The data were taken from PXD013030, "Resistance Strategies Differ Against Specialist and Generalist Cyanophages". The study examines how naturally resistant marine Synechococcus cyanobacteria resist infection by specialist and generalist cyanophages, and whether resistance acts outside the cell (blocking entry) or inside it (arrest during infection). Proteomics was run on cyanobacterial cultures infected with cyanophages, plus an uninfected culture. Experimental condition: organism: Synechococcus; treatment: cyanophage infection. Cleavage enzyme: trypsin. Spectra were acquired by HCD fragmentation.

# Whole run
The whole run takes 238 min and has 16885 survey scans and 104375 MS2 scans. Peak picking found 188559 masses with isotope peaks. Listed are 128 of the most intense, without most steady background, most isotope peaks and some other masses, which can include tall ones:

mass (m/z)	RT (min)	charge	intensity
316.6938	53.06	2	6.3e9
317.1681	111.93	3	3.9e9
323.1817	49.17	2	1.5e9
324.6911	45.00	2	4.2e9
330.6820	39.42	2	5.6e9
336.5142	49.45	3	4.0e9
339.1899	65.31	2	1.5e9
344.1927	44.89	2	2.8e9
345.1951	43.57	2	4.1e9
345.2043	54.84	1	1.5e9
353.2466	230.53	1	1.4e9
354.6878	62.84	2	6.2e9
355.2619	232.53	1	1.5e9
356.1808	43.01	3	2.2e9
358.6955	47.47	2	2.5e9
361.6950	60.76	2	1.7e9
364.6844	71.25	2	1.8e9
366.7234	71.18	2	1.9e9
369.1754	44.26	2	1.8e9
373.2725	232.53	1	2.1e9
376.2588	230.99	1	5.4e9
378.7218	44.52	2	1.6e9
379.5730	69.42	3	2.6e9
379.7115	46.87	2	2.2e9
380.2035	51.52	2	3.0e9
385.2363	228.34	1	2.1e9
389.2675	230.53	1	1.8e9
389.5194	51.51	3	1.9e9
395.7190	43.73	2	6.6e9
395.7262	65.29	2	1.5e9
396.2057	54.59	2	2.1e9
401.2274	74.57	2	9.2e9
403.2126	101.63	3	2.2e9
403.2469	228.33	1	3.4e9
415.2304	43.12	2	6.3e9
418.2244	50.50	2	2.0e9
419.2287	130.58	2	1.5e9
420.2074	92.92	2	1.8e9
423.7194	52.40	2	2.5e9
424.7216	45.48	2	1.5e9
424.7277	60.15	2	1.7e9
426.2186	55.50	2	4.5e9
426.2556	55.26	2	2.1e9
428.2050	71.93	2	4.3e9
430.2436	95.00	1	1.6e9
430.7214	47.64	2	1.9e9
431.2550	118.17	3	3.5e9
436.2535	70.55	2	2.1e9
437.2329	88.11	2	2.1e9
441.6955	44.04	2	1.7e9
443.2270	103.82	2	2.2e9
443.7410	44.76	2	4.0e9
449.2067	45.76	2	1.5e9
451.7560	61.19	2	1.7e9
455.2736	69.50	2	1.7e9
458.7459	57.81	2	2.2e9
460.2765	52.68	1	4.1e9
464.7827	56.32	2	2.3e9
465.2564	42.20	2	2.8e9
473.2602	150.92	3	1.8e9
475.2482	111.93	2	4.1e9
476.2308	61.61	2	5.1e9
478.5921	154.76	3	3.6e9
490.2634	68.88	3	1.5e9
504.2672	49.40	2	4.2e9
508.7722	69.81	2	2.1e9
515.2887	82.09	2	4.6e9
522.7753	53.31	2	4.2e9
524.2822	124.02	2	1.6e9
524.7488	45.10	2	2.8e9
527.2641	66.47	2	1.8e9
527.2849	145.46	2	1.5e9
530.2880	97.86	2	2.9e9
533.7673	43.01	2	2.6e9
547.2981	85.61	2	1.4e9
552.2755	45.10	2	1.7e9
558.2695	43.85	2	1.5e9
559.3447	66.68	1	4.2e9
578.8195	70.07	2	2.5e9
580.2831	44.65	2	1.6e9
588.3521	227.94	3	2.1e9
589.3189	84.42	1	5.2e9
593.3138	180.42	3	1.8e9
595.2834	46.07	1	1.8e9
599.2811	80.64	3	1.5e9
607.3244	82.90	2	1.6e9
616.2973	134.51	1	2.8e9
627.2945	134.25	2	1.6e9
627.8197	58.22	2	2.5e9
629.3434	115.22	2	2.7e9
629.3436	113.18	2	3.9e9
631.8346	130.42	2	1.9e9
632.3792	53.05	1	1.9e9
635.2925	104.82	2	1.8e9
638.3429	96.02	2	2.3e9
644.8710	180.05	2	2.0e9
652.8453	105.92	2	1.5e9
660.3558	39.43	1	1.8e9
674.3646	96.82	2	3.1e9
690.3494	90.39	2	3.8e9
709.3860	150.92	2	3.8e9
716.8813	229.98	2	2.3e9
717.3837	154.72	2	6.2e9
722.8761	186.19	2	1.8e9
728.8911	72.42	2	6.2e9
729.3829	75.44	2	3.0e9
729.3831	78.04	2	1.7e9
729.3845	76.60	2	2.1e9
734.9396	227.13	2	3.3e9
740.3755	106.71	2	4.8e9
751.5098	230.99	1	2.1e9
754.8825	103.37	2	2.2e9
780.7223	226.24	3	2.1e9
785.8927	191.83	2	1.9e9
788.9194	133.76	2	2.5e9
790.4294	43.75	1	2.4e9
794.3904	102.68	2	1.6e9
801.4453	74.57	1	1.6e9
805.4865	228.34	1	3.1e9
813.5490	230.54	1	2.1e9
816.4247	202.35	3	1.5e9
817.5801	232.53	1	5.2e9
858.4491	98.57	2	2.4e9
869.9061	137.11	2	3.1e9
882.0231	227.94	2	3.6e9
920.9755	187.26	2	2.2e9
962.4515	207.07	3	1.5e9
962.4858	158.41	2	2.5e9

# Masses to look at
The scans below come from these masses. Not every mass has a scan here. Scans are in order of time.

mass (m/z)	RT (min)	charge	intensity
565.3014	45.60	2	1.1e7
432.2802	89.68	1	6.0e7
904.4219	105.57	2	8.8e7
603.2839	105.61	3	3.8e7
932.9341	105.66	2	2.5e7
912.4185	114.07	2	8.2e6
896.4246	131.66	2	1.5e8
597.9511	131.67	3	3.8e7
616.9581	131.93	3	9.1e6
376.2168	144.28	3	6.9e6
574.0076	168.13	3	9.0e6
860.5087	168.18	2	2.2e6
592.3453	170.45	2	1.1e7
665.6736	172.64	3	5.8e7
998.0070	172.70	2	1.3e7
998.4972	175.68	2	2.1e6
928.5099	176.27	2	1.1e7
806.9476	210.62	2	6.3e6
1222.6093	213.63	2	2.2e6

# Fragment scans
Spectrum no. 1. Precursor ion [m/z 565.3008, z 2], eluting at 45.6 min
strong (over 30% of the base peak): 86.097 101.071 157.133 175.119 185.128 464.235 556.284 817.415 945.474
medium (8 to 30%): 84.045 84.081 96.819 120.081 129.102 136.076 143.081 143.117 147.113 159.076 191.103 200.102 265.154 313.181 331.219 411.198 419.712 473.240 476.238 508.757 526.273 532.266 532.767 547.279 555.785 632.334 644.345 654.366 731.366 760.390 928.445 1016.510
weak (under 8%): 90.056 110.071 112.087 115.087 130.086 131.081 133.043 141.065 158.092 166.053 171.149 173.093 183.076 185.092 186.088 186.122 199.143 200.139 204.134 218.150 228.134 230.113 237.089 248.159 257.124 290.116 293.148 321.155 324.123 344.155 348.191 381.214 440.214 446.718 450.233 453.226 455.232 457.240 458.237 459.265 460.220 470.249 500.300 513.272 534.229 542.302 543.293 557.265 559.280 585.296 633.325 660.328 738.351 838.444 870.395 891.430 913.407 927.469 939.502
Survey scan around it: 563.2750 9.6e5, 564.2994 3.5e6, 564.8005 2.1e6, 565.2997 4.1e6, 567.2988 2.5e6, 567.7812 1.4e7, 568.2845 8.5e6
Labelled peaks:
90.06	y1 +A
191.10	y2 +T
476.24	y5 +PST
632.33	y6 +R
760.39	y7 +Q
817.42	y8 +G
945.47	y9 +Q
473.24	y9++
1016.51	y10 +A
508.76	y10++
185.13	b2 +IA
313.18	b3 +Q
654.37	b6 +GQR
838.44	b8 +PS
939.50	b9 +T
470.25	b9++
173.09	y2-H2O
927.47	y9-H2O
928.45	y9-NH3
464.24	y9-H2O++
157.13	a2
158.09	int. QG-CO
185.09	int. PS
186.09	int. QG
200.10	int. AQ
257.12	int. AQG
84.05	imm(Q-NH3)
86.10	imm(L/I)
101.07	imm(Q)
112.09	imm(R-NH3)
Match: IAQGQRPSTTA (confident)

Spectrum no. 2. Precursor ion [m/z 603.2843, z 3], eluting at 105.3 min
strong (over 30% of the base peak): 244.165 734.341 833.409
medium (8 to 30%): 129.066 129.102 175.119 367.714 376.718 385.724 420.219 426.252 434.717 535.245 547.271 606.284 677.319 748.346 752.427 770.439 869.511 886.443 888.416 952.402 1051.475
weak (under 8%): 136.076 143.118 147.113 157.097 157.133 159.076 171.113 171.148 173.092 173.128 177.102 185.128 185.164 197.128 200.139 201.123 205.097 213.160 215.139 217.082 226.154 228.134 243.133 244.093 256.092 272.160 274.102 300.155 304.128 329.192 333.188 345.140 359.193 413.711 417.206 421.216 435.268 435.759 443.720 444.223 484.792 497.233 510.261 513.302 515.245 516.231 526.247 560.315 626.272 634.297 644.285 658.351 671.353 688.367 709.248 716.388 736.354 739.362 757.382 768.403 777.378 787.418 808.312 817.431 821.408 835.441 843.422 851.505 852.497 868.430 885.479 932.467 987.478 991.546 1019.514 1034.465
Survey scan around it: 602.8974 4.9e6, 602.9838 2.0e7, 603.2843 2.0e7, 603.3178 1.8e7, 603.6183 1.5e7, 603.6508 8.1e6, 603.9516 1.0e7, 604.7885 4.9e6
Labelled peaks:
147.11	y1 +K
244.17	y2 +P
359.19	y3 +D
547.27	y5 +TS
634.30	y6 +S
748.35	y7 +N
952.40	y9 +GM(ox)
1051.48	y10 +V
526.25	y10++
129.07	b2 +GA
244.09	b3 +D
345.14	b4 +T
515.25	b6 +GL
644.29	b7 +E
757.38	b8 +I
129.10	y1-H2O
226.15	y2-H2O
987.48	y10-CH4SO
497.23	b6-H2O
626.27	b7-H2O
739.36	b8-H2O
Match: GADTGLEIVGM(ox)NSTSDPK (confident)

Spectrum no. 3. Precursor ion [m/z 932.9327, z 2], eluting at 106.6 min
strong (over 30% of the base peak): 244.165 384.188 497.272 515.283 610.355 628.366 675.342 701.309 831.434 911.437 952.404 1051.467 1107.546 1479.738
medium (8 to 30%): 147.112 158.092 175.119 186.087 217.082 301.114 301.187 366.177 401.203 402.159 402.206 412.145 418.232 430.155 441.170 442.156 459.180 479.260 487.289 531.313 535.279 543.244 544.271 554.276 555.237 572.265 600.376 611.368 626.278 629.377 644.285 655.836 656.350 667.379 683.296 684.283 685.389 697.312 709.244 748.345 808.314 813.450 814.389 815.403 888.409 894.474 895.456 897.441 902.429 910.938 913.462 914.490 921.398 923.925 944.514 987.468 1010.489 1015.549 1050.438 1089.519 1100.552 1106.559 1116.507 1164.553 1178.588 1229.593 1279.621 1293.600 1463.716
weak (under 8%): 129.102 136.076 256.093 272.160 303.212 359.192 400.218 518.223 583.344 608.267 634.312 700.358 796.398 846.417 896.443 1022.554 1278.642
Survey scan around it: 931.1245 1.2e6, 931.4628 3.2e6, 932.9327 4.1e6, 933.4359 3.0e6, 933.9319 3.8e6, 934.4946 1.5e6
Labelled peaks:
147.11	y1 +K
244.17	y2 +P
359.19	y3 +D
748.35	y7
952.40	y9 +GM(ox)
1051.47	y10 +V
1164.55	y11 +I
1293.60	y12 +E
1463.72	y14 +GL
186.09	b2 +(cam)-GA
301.11	b3 +D
402.16	b4 +T
459.18	b5 +G
572.27	b6 +L
701.31	b7 +E
814.39	b8 +I
913.46	b9 +V
129.10	y1-H2O
888.41	y9-CH4SO
987.47	y10-CH4SO
1100.55	y11-CH4SO
1229.59	y12-CH4SO
441.17	b5-H2O
683.30	b7-H2O
895.46	b9-H2O
158.09	a2
544.27	a6
923.93	precursor-H2O++
272.16	int. TGL
401.20	int. TGLE
Match: (cam)-GADTGLEIVGM(ox)NSTSDPK (tentative); or GAD(cam)TGLEIVGM(ox)NSTSDPK (doubtful)

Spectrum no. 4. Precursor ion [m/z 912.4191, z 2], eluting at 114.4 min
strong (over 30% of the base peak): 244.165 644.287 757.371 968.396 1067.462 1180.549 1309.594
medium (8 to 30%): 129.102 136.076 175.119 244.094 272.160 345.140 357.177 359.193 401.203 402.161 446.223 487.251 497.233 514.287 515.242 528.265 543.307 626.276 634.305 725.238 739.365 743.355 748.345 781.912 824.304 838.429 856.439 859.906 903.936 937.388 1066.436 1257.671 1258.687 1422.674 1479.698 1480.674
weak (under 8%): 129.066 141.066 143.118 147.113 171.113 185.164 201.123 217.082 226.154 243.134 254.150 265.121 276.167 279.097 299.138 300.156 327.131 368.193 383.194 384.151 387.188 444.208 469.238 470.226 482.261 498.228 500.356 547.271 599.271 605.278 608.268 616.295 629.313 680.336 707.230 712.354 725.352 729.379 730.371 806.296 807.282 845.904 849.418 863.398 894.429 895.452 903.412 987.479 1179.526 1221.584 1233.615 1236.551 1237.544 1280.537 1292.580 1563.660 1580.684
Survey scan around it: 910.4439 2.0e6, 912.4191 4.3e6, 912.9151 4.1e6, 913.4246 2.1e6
Compared with scan 2, this peptide measures about 15.99 Da heavier. Recurring here: that scan's b7, b8, y1, y2, y3, y5, y6 and y7. Moved by the same mass: that scan's y9 to 968.40, y10 to 1067.46.
Labelled peaks:
147.11	y1 +K
244.17	y2 +P
359.19	y3 +D
446.22	y4 +S
547.27	y5 +T
634.31	y6 +S
748.35	y7 +N
968.40	y9 +GM(diox)
1067.46	y10 +V
1180.55	y11 +I
1309.59	y12 +E
1422.67	y13 +L
1479.70	y14 +G
129.07	b2 +GA
244.09	b3 +D
345.14	b4 +T
402.16	b5 +G
515.24	b6 +L
644.29	b7 +E
757.37	b8 +I
856.44	b9 +V
1580.68	b16
129.10	y1-H2O
226.15	y2-H2O
616.30	y6-H2O
327.13	b4-H2O
384.15	b5-H2O
497.23	b6-H2O
626.28	b7-H2O
739.37	b8-H2O
838.43	b9-H2O
895.45	b10-H2O
487.25	a6
729.38	a8
903.41	precursor-H2O++
143.12	int. GL-CO
171.11	int. GL
217.08	int. DT
243.13	int. LE
254.15	int. TGL-H2O
272.16	int. TGL
300.16	int. GLE
387.19	int. DTGL
401.20	int. TGLE
Match: GADTGLEIVGM(diox)NSTSDPK (fairly confident)

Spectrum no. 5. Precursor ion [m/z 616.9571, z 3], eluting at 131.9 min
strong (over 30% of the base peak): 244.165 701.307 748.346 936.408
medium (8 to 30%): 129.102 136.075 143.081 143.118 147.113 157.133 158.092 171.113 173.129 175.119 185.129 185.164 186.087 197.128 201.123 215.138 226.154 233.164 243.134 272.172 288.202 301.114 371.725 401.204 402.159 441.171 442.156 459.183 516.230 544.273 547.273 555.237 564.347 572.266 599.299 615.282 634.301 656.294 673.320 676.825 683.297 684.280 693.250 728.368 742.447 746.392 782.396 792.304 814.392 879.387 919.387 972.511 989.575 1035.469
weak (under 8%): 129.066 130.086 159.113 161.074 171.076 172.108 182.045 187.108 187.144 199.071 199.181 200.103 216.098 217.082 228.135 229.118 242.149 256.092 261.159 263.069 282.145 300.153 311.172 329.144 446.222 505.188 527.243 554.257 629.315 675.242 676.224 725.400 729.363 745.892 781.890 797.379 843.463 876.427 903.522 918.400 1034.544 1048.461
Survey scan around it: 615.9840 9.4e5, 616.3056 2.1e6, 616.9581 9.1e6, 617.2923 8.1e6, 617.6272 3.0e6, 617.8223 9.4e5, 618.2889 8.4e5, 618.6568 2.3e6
Compared with scan 4, this peptide measures about 25.03 Da heavier. The peaks in common include scan 4's y1, y2, y4, y5, y6 and y7.
Labelled peaks:
147.11	y1 +K
244.17	y2 +P
446.22	y4 +SD
547.27	y5 +T
634.30	y6 +S
748.35	y7 +N
879.39	y8 +M
936.41	y9 +G
1035.47	y10 +V
186.09	b2 +(cam)-GA
301.11	b3 +D
402.16	b4 +T
459.18	b5 +G
572.27	b6 +L
701.31	b7 +E
814.39	b8 +I
129.10	y1-H2O
130.09	y1-NH3
226.15	y2-H2O
918.40	y9-H2O
919.39	y9-NH3
441.17	b5-H2O
554.26	b6-H2O
683.30	b7-H2O
158.09	a2
544.27	a6
143.12	int. GL-CO
171.11	int. GL
199.07	int. DT-H2O
215.14	int. LE-CO
217.08	int. DT
243.13	int. LE
282.15	int. GLE-H2O
300.15	int. GLE
401.20	int. TGLE
Match: (cam)-GADTGLEIVGMNSTSDPK (leaning)

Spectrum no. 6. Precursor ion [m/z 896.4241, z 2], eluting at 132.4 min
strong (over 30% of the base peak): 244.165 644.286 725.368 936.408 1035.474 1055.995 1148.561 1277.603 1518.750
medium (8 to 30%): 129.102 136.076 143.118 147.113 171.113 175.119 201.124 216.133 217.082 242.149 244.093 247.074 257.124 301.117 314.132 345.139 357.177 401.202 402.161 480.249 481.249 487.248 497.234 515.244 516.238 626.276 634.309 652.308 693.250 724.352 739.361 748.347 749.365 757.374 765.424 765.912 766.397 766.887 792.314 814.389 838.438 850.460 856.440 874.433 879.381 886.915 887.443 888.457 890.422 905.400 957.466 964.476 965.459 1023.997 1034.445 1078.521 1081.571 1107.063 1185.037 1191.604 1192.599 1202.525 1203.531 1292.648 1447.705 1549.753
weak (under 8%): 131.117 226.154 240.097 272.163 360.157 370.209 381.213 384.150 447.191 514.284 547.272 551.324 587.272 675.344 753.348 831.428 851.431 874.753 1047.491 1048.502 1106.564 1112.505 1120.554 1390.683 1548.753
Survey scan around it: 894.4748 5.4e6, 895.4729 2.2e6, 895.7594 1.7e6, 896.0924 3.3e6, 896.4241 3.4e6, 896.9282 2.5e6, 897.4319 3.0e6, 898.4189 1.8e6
Against scan 2, the neutral mass is about 16.00 Da lighter. Recurring here: that scan's b6, b7, b8, y1, y2, y5, y6 and y7. Moved by the same mass: that scan's y9 to 936.41, y10 to 1035.47.
Labelled peaks:
147.11	y1 +K
244.17	y2 +P
547.27	y5 +TSD
634.31	y6 +S
748.35	y7 +N
879.38	y8 +M
936.41	y9 +G
1035.47	y10 +V
1148.56	y11 +I
1277.60	y12 +E
1390.68	y13 +L
1447.71	y14 +G
724.35	y14++
1548.75	y15 +T
244.09	b3 +GAD
345.14	b4 +T
402.16	b5 +G
515.24	b6 +L
644.29	b7 +E
757.37	b8 +I
856.44	b9 +V
129.10	y1-H2O
226.15	y2-H2O
384.15	b5-H2O
497.23	b6-H2O
626.28	b7-H2O
739.36	b8-H2O
487.25	a6
401.20	int. TGLE
1549.75	y15 M+1
Match: GADTGLEIVGMNSTSDPK (confident)

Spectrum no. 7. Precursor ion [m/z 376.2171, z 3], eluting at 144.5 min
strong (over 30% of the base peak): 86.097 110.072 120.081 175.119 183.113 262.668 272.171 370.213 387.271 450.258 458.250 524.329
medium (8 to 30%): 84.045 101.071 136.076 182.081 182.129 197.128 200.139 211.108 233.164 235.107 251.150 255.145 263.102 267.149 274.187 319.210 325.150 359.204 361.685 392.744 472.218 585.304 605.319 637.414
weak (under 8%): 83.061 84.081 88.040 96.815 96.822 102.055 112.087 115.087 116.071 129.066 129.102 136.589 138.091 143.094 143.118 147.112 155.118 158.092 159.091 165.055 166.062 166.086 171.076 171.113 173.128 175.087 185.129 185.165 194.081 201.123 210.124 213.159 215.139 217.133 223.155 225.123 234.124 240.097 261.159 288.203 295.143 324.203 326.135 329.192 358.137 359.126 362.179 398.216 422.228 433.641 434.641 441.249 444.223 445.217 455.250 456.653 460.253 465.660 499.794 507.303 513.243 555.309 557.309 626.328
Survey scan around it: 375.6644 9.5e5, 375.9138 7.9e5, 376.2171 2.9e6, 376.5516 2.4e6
Labelled peaks:
175.12	y1 +R
274.19	y2 +V
387.27	y3 +L
524.33	y4 +H
262.67	y4++
637.41	y5 +I
319.21	y5++
392.74	y6++ +F
450.26	y7++ +D
499.79	y8++ +V
158.09	y1-NH3
507.30	y4-NH3
441.25	y7-H2O++
210.12	b2-H2O
211.11	b2-NH3
325.15	b3-H2O
326.14	b3-NH3
472.22	b4-H2O
585.30	b5-H2O
361.69	b6-H2O++
362.18	b6-NH3++
101.07	a1
200.14	a2
370.21	precursor-H2O+++
185.17	int. LV-CO
213.16	int. LV
223.16	int. IH-CO
233.16	int. FI-CO
235.11	int. DF-CO
251.15	int. IH
261.16	int. FI
263.10	int. DF
398.22	int. FIH
513.24	int. DFIH
84.05	imm(Q-NH3)
86.10	imm(L/I)
88.04	imm(D)
110.07	imm(H)
112.09	imm(R-NH3)
120.08	imm(F)
Match: QVDFIHLVR (confident)

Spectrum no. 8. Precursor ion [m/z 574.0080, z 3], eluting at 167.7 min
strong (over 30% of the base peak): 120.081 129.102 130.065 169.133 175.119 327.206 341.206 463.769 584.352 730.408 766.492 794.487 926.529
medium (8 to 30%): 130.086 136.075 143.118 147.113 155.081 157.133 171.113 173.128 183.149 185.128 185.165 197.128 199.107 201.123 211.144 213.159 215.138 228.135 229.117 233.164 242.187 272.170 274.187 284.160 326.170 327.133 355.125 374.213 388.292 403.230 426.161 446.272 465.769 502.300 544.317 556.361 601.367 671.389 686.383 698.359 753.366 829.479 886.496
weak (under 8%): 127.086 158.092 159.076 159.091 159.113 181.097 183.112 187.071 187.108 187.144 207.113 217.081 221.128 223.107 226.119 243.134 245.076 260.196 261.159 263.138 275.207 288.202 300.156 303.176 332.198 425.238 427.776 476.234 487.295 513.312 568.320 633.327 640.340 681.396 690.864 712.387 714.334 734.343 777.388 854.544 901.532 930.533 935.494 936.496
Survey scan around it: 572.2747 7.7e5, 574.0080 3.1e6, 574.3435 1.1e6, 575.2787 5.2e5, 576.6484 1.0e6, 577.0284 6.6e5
Labelled peaks:
175.12	y1 +R
274.19	y2 +V
403.23	y3 +E
502.30	y4 +V
601.37	y5 +V
730.41	y6 +E
829.48	y7 +V
926.53	y8 +P
463.77	y8++
584.35	b6
681.40	b7 +P
341.21	b7++
794.49	b8 +L
446.27	b9++ +P
158.09	y1-NH3
127.09	b2-NH3++
332.20	b7-H2O++
487.30	b10-NH3++
766.49	a8
326.17	int. PVE
425.24	int. PVEV
Match: LRGGSLPLPVEVVEVR (confident)

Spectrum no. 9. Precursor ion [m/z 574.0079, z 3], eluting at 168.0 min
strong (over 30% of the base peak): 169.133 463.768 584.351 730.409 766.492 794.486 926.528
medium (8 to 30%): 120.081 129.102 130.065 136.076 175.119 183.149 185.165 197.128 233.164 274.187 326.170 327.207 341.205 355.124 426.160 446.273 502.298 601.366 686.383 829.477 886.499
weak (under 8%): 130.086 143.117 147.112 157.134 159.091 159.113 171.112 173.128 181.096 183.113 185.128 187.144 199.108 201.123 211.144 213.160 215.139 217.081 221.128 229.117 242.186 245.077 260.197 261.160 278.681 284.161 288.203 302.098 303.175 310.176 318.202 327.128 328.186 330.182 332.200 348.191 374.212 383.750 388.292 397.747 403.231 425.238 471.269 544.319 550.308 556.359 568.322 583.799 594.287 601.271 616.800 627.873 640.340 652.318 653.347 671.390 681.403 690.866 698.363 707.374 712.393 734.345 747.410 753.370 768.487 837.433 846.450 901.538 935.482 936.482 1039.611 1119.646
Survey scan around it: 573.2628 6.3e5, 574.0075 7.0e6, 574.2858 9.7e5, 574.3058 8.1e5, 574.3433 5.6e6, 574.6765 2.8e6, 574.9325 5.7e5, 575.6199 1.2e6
The same precursor as scan 8 and at about the same time. The peaks in common include that scan's y2, y3, y4, y5, y6, y7, y8 and y8++.
Labelled peaks:
175.12	y1 +R
274.19	y2 +V
403.23	y3 +E
502.30	y4 +V
601.37	y5 +V
730.41	y6 +E
829.48	y7 +V
926.53	y8 +P
463.77	y8++
1039.61	y9 +L
471.27	b5
584.35	b6 +L
681.40	b7 +P
341.21	b7++
794.49	b8 +L
397.75	b8++
446.27	b9++ +P
1119.65	b11 +VE
712.39	y6-H2O
332.20	b7-H2O++
556.36	a6
766.49	a8
169.13	int. PV-CO
173.13	int. SL-CO
183.11	int. SL-H2O
183.15	int. LP-CO
197.13	int. PV
201.12	int. SL
211.14	int. LP
229.12	int. VE
310.18	int. VEV-H2O
326.17	int. PVE
328.19	int. VEV
425.24	int. PVEV
653.35	int. PVEVVE
Match: LRGGSLPLPVEVVEVR (confident)

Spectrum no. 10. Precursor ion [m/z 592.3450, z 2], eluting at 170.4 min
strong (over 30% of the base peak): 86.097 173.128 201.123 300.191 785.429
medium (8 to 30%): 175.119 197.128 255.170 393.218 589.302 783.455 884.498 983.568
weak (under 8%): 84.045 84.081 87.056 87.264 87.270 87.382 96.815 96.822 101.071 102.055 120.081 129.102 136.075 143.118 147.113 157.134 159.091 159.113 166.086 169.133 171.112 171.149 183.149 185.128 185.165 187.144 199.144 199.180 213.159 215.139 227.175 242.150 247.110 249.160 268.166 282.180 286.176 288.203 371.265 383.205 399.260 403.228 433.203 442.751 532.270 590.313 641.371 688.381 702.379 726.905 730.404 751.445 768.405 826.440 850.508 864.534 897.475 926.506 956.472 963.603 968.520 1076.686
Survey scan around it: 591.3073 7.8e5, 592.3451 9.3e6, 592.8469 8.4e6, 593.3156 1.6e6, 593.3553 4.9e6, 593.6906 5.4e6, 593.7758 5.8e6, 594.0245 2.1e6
Labelled peaks:
175.12	y1 +R
403.23	y3 +VE
688.38	y5 +VW
785.43	y6 +P
393.22	y6++
884.50	y7 +V
442.75	y7++
983.57	y8 +V
201.12	b2 +SL
300.19	b3 +V
399.26	b4 +V
768.41	y6-NH3
282.18	b3-H2O
173.13	a2
371.27	a4
169.13	int. VP-CO
171.15	int. VV-CO
185.17	int. LV-CO
197.13	int. VP
199.14	int. VV
213.16	int. LV
383.21	int. PVW
84.05	imm(E-H2O)
86.10	imm(L/I)
102.06	imm(E)
159.09	imm(W)
Match: SLVVPVWVER (confident)

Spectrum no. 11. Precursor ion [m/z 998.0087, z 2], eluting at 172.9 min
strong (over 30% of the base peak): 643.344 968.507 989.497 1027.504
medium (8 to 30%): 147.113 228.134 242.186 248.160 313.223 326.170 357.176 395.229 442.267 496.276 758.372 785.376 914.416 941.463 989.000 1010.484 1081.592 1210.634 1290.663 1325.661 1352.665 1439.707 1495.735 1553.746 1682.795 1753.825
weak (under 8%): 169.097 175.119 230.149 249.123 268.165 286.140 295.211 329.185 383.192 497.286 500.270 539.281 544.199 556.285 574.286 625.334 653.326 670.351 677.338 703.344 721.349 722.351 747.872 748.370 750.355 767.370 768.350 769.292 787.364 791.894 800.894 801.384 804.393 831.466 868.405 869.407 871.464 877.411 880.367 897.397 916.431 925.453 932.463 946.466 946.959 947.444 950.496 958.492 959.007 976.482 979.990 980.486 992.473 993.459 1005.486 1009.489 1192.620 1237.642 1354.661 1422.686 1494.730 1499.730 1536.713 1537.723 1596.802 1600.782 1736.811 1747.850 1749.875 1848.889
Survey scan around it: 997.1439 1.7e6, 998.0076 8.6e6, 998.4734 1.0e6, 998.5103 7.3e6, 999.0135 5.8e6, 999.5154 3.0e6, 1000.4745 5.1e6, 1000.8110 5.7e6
Labelled peaks:
147.11	y1 +K
248.16	y2 +T
395.23	y3 +F
496.28	y4 +T
643.34	y5 +F
758.37	y6 +D
968.51	y8 +PL
1081.59	y9 +L
1210.63	y10 +E
1325.66	y11 +D
1439.71	y12 +N
1553.75	y13 +N
1682.80	y14 +E
1753.83	y15 +A
877.41	y15++
941.46	y16++ +K
242.19	b2 +LK
313.22	b3 +A
442.27	b4 +E
670.35	b6 +NN
785.38	b7 +D
914.42	b8 +E
1027.50	b9 +L
1237.64	b11 +PL
1352.67	b12 +D
1499.73	b13 +F
1600.78	b14 +T
800.89	b14++
1747.85	b15 +F
1848.89	b16 +T
230.15	y2-H2O
625.33	y5-H2O
950.50	y8-H2O
1192.62	y10-H2O
1422.69	y12-NH3
1536.71	y13-NH3
1736.81	y15-NH3
868.41	y15-H2O++
932.46	y16-H2O++
295.21	b3-H2O
539.28	b5-NH3
653.33	b6-NH3
767.37	b7-H2O
768.35	b7-NH3
897.40	b8-NH3
1009.49	b9-H2O
1010.48	b9-NH3
791.89	b14-H2O++
916.43	b16-NH3++
989.00	precursor-H2O++
989.50	precursor-NH3++
249.12	int. FT
326.17	int. PLD
574.29	int. PLDFT
721.35	int. PLDFTF
1537.72	y13-NH3 M+1
Match: LKAENNDELPLDFTFTK (confident)

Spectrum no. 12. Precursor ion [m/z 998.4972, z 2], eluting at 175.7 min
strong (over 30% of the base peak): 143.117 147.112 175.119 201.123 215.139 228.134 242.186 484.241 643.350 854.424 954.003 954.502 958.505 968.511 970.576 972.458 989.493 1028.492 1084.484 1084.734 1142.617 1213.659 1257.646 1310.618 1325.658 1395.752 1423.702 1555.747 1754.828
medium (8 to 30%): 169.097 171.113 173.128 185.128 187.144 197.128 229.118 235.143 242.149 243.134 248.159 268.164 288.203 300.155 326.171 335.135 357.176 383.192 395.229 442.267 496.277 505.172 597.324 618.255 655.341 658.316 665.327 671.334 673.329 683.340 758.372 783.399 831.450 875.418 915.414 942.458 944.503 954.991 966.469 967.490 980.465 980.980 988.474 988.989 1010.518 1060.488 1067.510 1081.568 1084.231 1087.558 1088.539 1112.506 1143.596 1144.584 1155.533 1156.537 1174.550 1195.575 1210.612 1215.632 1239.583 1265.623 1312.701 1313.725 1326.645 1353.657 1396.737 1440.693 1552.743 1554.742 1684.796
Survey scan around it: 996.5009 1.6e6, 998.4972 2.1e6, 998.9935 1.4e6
Compared with scan 11, this peptide measures about 0.98 Da heavier. Shared peaks include that scan's y1, y2, y3, y4, y5, y6, y8 and y11. Shifted by that mass: that scan's b6 to 671.33, b8 to 915.41, b9 to 1028.49, b12 to 1353.66, y12 to 1440.69.
Labelled peaks:
147.11	y1 +K
248.16	y2 +T
395.23	y3 +F
496.28	y4 +T
643.35	y5 +F
758.37	y6 +D
968.51	y8 +PL
1325.66	y11 +DEL
1440.69	y12 +N(deam)
1554.74	y13 +N
1754.83	y15 +AE
242.19	b2 +LK
442.27	b4 +AE
671.33	b6 +NN(deam)
915.41	b8 +DE
1028.49	b9 +L
1353.66	b12 +PLD
854.42	y7-NH3
989.49	precursor-H2O++
326.17	int. PLD
1555.75	y13 M+1
Match: LKAENN(deam)DELPLDFTFTK (confident)

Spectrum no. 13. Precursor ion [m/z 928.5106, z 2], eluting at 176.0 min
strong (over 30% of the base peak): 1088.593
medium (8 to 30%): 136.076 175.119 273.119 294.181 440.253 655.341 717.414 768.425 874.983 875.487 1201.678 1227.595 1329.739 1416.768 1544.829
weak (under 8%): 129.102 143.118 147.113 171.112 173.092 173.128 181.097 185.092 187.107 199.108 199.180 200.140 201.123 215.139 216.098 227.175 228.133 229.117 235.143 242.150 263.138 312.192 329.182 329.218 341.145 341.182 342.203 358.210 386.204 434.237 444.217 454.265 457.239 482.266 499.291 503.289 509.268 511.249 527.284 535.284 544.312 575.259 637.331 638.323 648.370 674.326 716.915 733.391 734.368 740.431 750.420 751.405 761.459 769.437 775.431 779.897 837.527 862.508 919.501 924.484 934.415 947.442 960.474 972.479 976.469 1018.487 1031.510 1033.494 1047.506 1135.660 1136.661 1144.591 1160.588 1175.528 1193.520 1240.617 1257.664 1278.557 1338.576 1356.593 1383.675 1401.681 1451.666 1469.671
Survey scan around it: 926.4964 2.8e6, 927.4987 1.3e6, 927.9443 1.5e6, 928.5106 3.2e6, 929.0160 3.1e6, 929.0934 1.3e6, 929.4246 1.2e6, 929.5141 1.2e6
Labelled peaks:
175.12	y1 +R
434.24	y4 +STA
535.28	y5 +T
648.37	y6 +L
761.46	y7 +L
862.51	y8 +T
1088.59	y10 +PE
1201.68	y11 +L
1329.74	y12 +Q
1416.77	y13 +S
1544.83	y14 +Q
199.11	b2 +PT
312.19	b3 +L
440.25	b4 +Q
527.28	b5 +S
655.34	b6 +Q
768.43	b7 +L
181.10	b2-H2O
294.18	b3-H2O
509.27	b5-H2O
637.33	b6-H2O
750.42	b7-H2O
751.41	b7-NH3
171.11	a2
499.29	a5
740.43	a7
919.50	precursor-H2O++
173.09	int. TA
199.18	int. LL-CO
215.14	int. TL
216.10	int. QS
227.18	int. LL
242.15	int. LQ
329.18	int. LQS
457.24	int. LQSQ
Match: PTLQSQLPETLLTSTAR (confident)

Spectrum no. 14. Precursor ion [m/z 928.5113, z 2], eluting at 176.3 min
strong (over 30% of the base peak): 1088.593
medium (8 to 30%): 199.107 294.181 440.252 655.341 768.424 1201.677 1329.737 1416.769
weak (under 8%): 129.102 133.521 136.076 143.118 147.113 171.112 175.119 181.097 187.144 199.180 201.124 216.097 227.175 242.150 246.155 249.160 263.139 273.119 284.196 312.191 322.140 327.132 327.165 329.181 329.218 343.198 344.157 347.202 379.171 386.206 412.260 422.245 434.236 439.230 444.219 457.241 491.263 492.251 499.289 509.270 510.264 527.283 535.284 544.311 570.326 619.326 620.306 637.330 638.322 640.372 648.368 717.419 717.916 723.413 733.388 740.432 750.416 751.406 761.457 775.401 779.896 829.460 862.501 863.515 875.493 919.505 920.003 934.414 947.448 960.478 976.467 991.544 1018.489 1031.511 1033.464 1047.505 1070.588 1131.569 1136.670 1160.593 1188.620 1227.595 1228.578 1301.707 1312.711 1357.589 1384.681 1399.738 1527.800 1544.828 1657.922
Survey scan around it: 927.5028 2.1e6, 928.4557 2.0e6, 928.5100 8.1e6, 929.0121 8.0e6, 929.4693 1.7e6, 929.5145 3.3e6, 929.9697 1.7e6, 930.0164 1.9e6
Same precursor as scan 13 and at about the same time. Recurring here: scan 13's y6, y7, y8, y10, y11, y12, y13 and y14.
Labelled peaks:
175.12	y1 +R
246.16	y2 +A
347.20	y3 +T
434.24	y4 +S
535.28	y5 +T
648.37	y6 +L
761.46	y7 +L
862.50	y8 +T
991.54	y9 +E
1088.59	y10 +P
1201.68	y11 +L
1329.74	y12 +Q
1416.77	y13 +S
1544.83	y14 +Q
1657.92	y15 +L
829.46	y15++
199.11	b2 +PT
312.19	b3 +L
440.25	b4 +Q
527.28	b5 +S
655.34	b6 +Q
768.42	b7 +L
1070.59	y10-H2O
1312.71	y12-NH3
1399.74	y13-NH3
1527.80	y14-NH3
181.10	b2-H2O
294.18	b3-H2O
422.25	b4-H2O
509.27	b5-H2O
637.33	b6-H2O
750.42	b7-H2O
171.11	a2
284.20	a3
499.29	a5
740.43	a7
919.51	precursor-H2O++
920.00	precursor-NH3++
199.18	int. LL-CO
216.10	int. QS
227.18	int. LL
242.15	int. LQ
329.18	int. LQS
343.20	int. TLQ
344.16	int. QSQ
457.24	int. LQSQ
Match: PTLQSQLPETLLTSTAR (confident)

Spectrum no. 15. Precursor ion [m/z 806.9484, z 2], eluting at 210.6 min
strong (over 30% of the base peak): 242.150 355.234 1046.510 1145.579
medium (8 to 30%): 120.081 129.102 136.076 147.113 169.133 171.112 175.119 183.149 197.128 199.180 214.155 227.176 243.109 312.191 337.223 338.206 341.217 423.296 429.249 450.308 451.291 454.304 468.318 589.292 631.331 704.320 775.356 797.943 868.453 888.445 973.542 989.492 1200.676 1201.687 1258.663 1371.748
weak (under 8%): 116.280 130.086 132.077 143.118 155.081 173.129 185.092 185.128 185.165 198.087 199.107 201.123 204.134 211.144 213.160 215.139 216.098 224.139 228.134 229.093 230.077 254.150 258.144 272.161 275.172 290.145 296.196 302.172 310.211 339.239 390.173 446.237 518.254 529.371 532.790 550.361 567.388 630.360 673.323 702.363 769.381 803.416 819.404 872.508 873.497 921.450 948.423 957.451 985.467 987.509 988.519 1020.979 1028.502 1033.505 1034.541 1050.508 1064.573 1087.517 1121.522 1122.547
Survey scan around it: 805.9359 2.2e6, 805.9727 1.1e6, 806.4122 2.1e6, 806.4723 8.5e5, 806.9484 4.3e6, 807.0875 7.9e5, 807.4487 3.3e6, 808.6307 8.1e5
Labelled peaks:
175.12	y1 +R
290.15	y2 +D
518.25	y4 +VE
589.29	y5 +A
704.32	y6 +D
775.36	y7 +A
888.45	y8 +L
989.49	y9 +T
1046.51	y10 +G
1145.58	y11 +V
1258.66	y12 +L
1371.75	y13 +L
242.15	b2 +QL
355.23	b3 +L
468.32	b4 +L
567.39	b5 +V
1028.50	y10-H2O
224.14	b2-H2O
337.22	b3-H2O
338.21	b3-NH3
450.31	b4-H2O
451.29	b4-NH3
550.36	b5-NH3
214.16	a2
797.94	precursor-H2O++
143.12	int. AV-CO
171.11	int. AV
185.13	int. LA
185.17	int. LV-CO
197.13	int. TL-H2O
199.18	int. LL-CO
213.16	int. LV
215.14	int. TL
227.18	int. LL
254.15	int. GTL-H2O
258.14	int. VGT
272.16	int. GTL
Match: QLLLVGTLADAVEDR (confident)

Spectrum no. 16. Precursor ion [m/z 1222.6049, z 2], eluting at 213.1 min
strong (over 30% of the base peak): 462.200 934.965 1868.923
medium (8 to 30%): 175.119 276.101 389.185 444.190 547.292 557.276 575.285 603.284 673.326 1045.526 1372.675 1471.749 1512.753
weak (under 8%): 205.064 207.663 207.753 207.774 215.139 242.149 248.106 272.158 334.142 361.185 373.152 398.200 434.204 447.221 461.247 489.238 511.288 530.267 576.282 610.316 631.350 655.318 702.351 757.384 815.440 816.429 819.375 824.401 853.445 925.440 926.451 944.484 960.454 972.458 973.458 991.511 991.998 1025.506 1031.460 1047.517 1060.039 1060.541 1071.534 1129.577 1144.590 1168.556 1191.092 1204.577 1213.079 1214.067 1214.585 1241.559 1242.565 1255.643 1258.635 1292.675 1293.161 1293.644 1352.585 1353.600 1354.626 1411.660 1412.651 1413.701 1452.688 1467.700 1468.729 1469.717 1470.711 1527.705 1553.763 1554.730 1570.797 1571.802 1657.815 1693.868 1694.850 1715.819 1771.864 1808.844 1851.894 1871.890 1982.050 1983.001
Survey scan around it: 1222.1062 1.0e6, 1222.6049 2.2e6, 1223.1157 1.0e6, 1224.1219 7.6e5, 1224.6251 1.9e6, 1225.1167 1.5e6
Labelled peaks:
175.12	y1 +R
361.19	y3 +GE
489.24	y4 +Q
603.28	y5 +N
702.35	y6 +V
815.44	y7 +L
944.48	y8 +E
1045.53	y9 +T
1144.59	y10 +V
1258.64	y11 +N
1372.68	y12 +N
1471.75	y13 +V
1657.82	y14 +W
1771.86	y16 +GG
1868.92	y17 +P
934.97	y17++
991.51	y18++ +I
334.14	b3 +SVM(ox)
462.20	b5 +GA
575.29	b6 +I
972.46	b10
1071.53	b11 +V
1851.89	y17-NH3
373.15	b4-H2O
398.20	b5-CH4SO
444.19	b5-H2O
511.29	b6-CH4SO
557.28	b6-H2O
1168.56	b12-NH3
434.20	a5
547.29	a6
205.06	int. M(ox)G
242.15	int. GAI
276.10	int. M(ox)GA
389.19	int. M(ox)GAI
973.46	b10 M+1
Match: SVM(ox)GAIPGGWVNNVTELVNQGER with an M+1 precursor (confident)

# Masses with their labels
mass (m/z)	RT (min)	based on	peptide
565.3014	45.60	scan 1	IAQGQRPSTTA
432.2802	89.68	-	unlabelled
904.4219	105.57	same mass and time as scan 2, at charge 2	GADTGLEIVGM(ox)NSTSDPK
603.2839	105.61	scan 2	GADTGLEIVGM(ox)NSTSDPK
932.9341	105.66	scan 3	(cam)-GADTGLEIVGM(ox)NSTSDPK (only a guess)
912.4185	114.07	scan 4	GADTGLEIVGM(diox)NSTSDPK
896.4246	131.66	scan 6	GADTGLEIVGMNSTSDPK
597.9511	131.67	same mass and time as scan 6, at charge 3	GADTGLEIVGMNSTSDPK
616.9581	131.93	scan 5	(cam)-GADTGLEIVGMNSTSDPK (uncertain)
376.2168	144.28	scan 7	QVDFIHLVR
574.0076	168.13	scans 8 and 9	LRGGSLPLPVEVVEVR
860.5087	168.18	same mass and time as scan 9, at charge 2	LRGGSLPLPVEVVEVR
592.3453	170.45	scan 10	SLVVPVWVER
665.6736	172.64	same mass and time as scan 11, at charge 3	LKAENNDELPLDFTFTK
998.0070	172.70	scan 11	LKAENNDELPLDFTFTK
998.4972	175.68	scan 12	LKAENN(deam)DELPLDFTFTK
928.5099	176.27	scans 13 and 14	PTLQSQLPETLLTSTAR
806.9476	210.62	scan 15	QLLLVGTLADAVEDR
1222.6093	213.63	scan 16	SVM(ox)GAIPGGWVNNVTELVNQGER with an M+1 precursor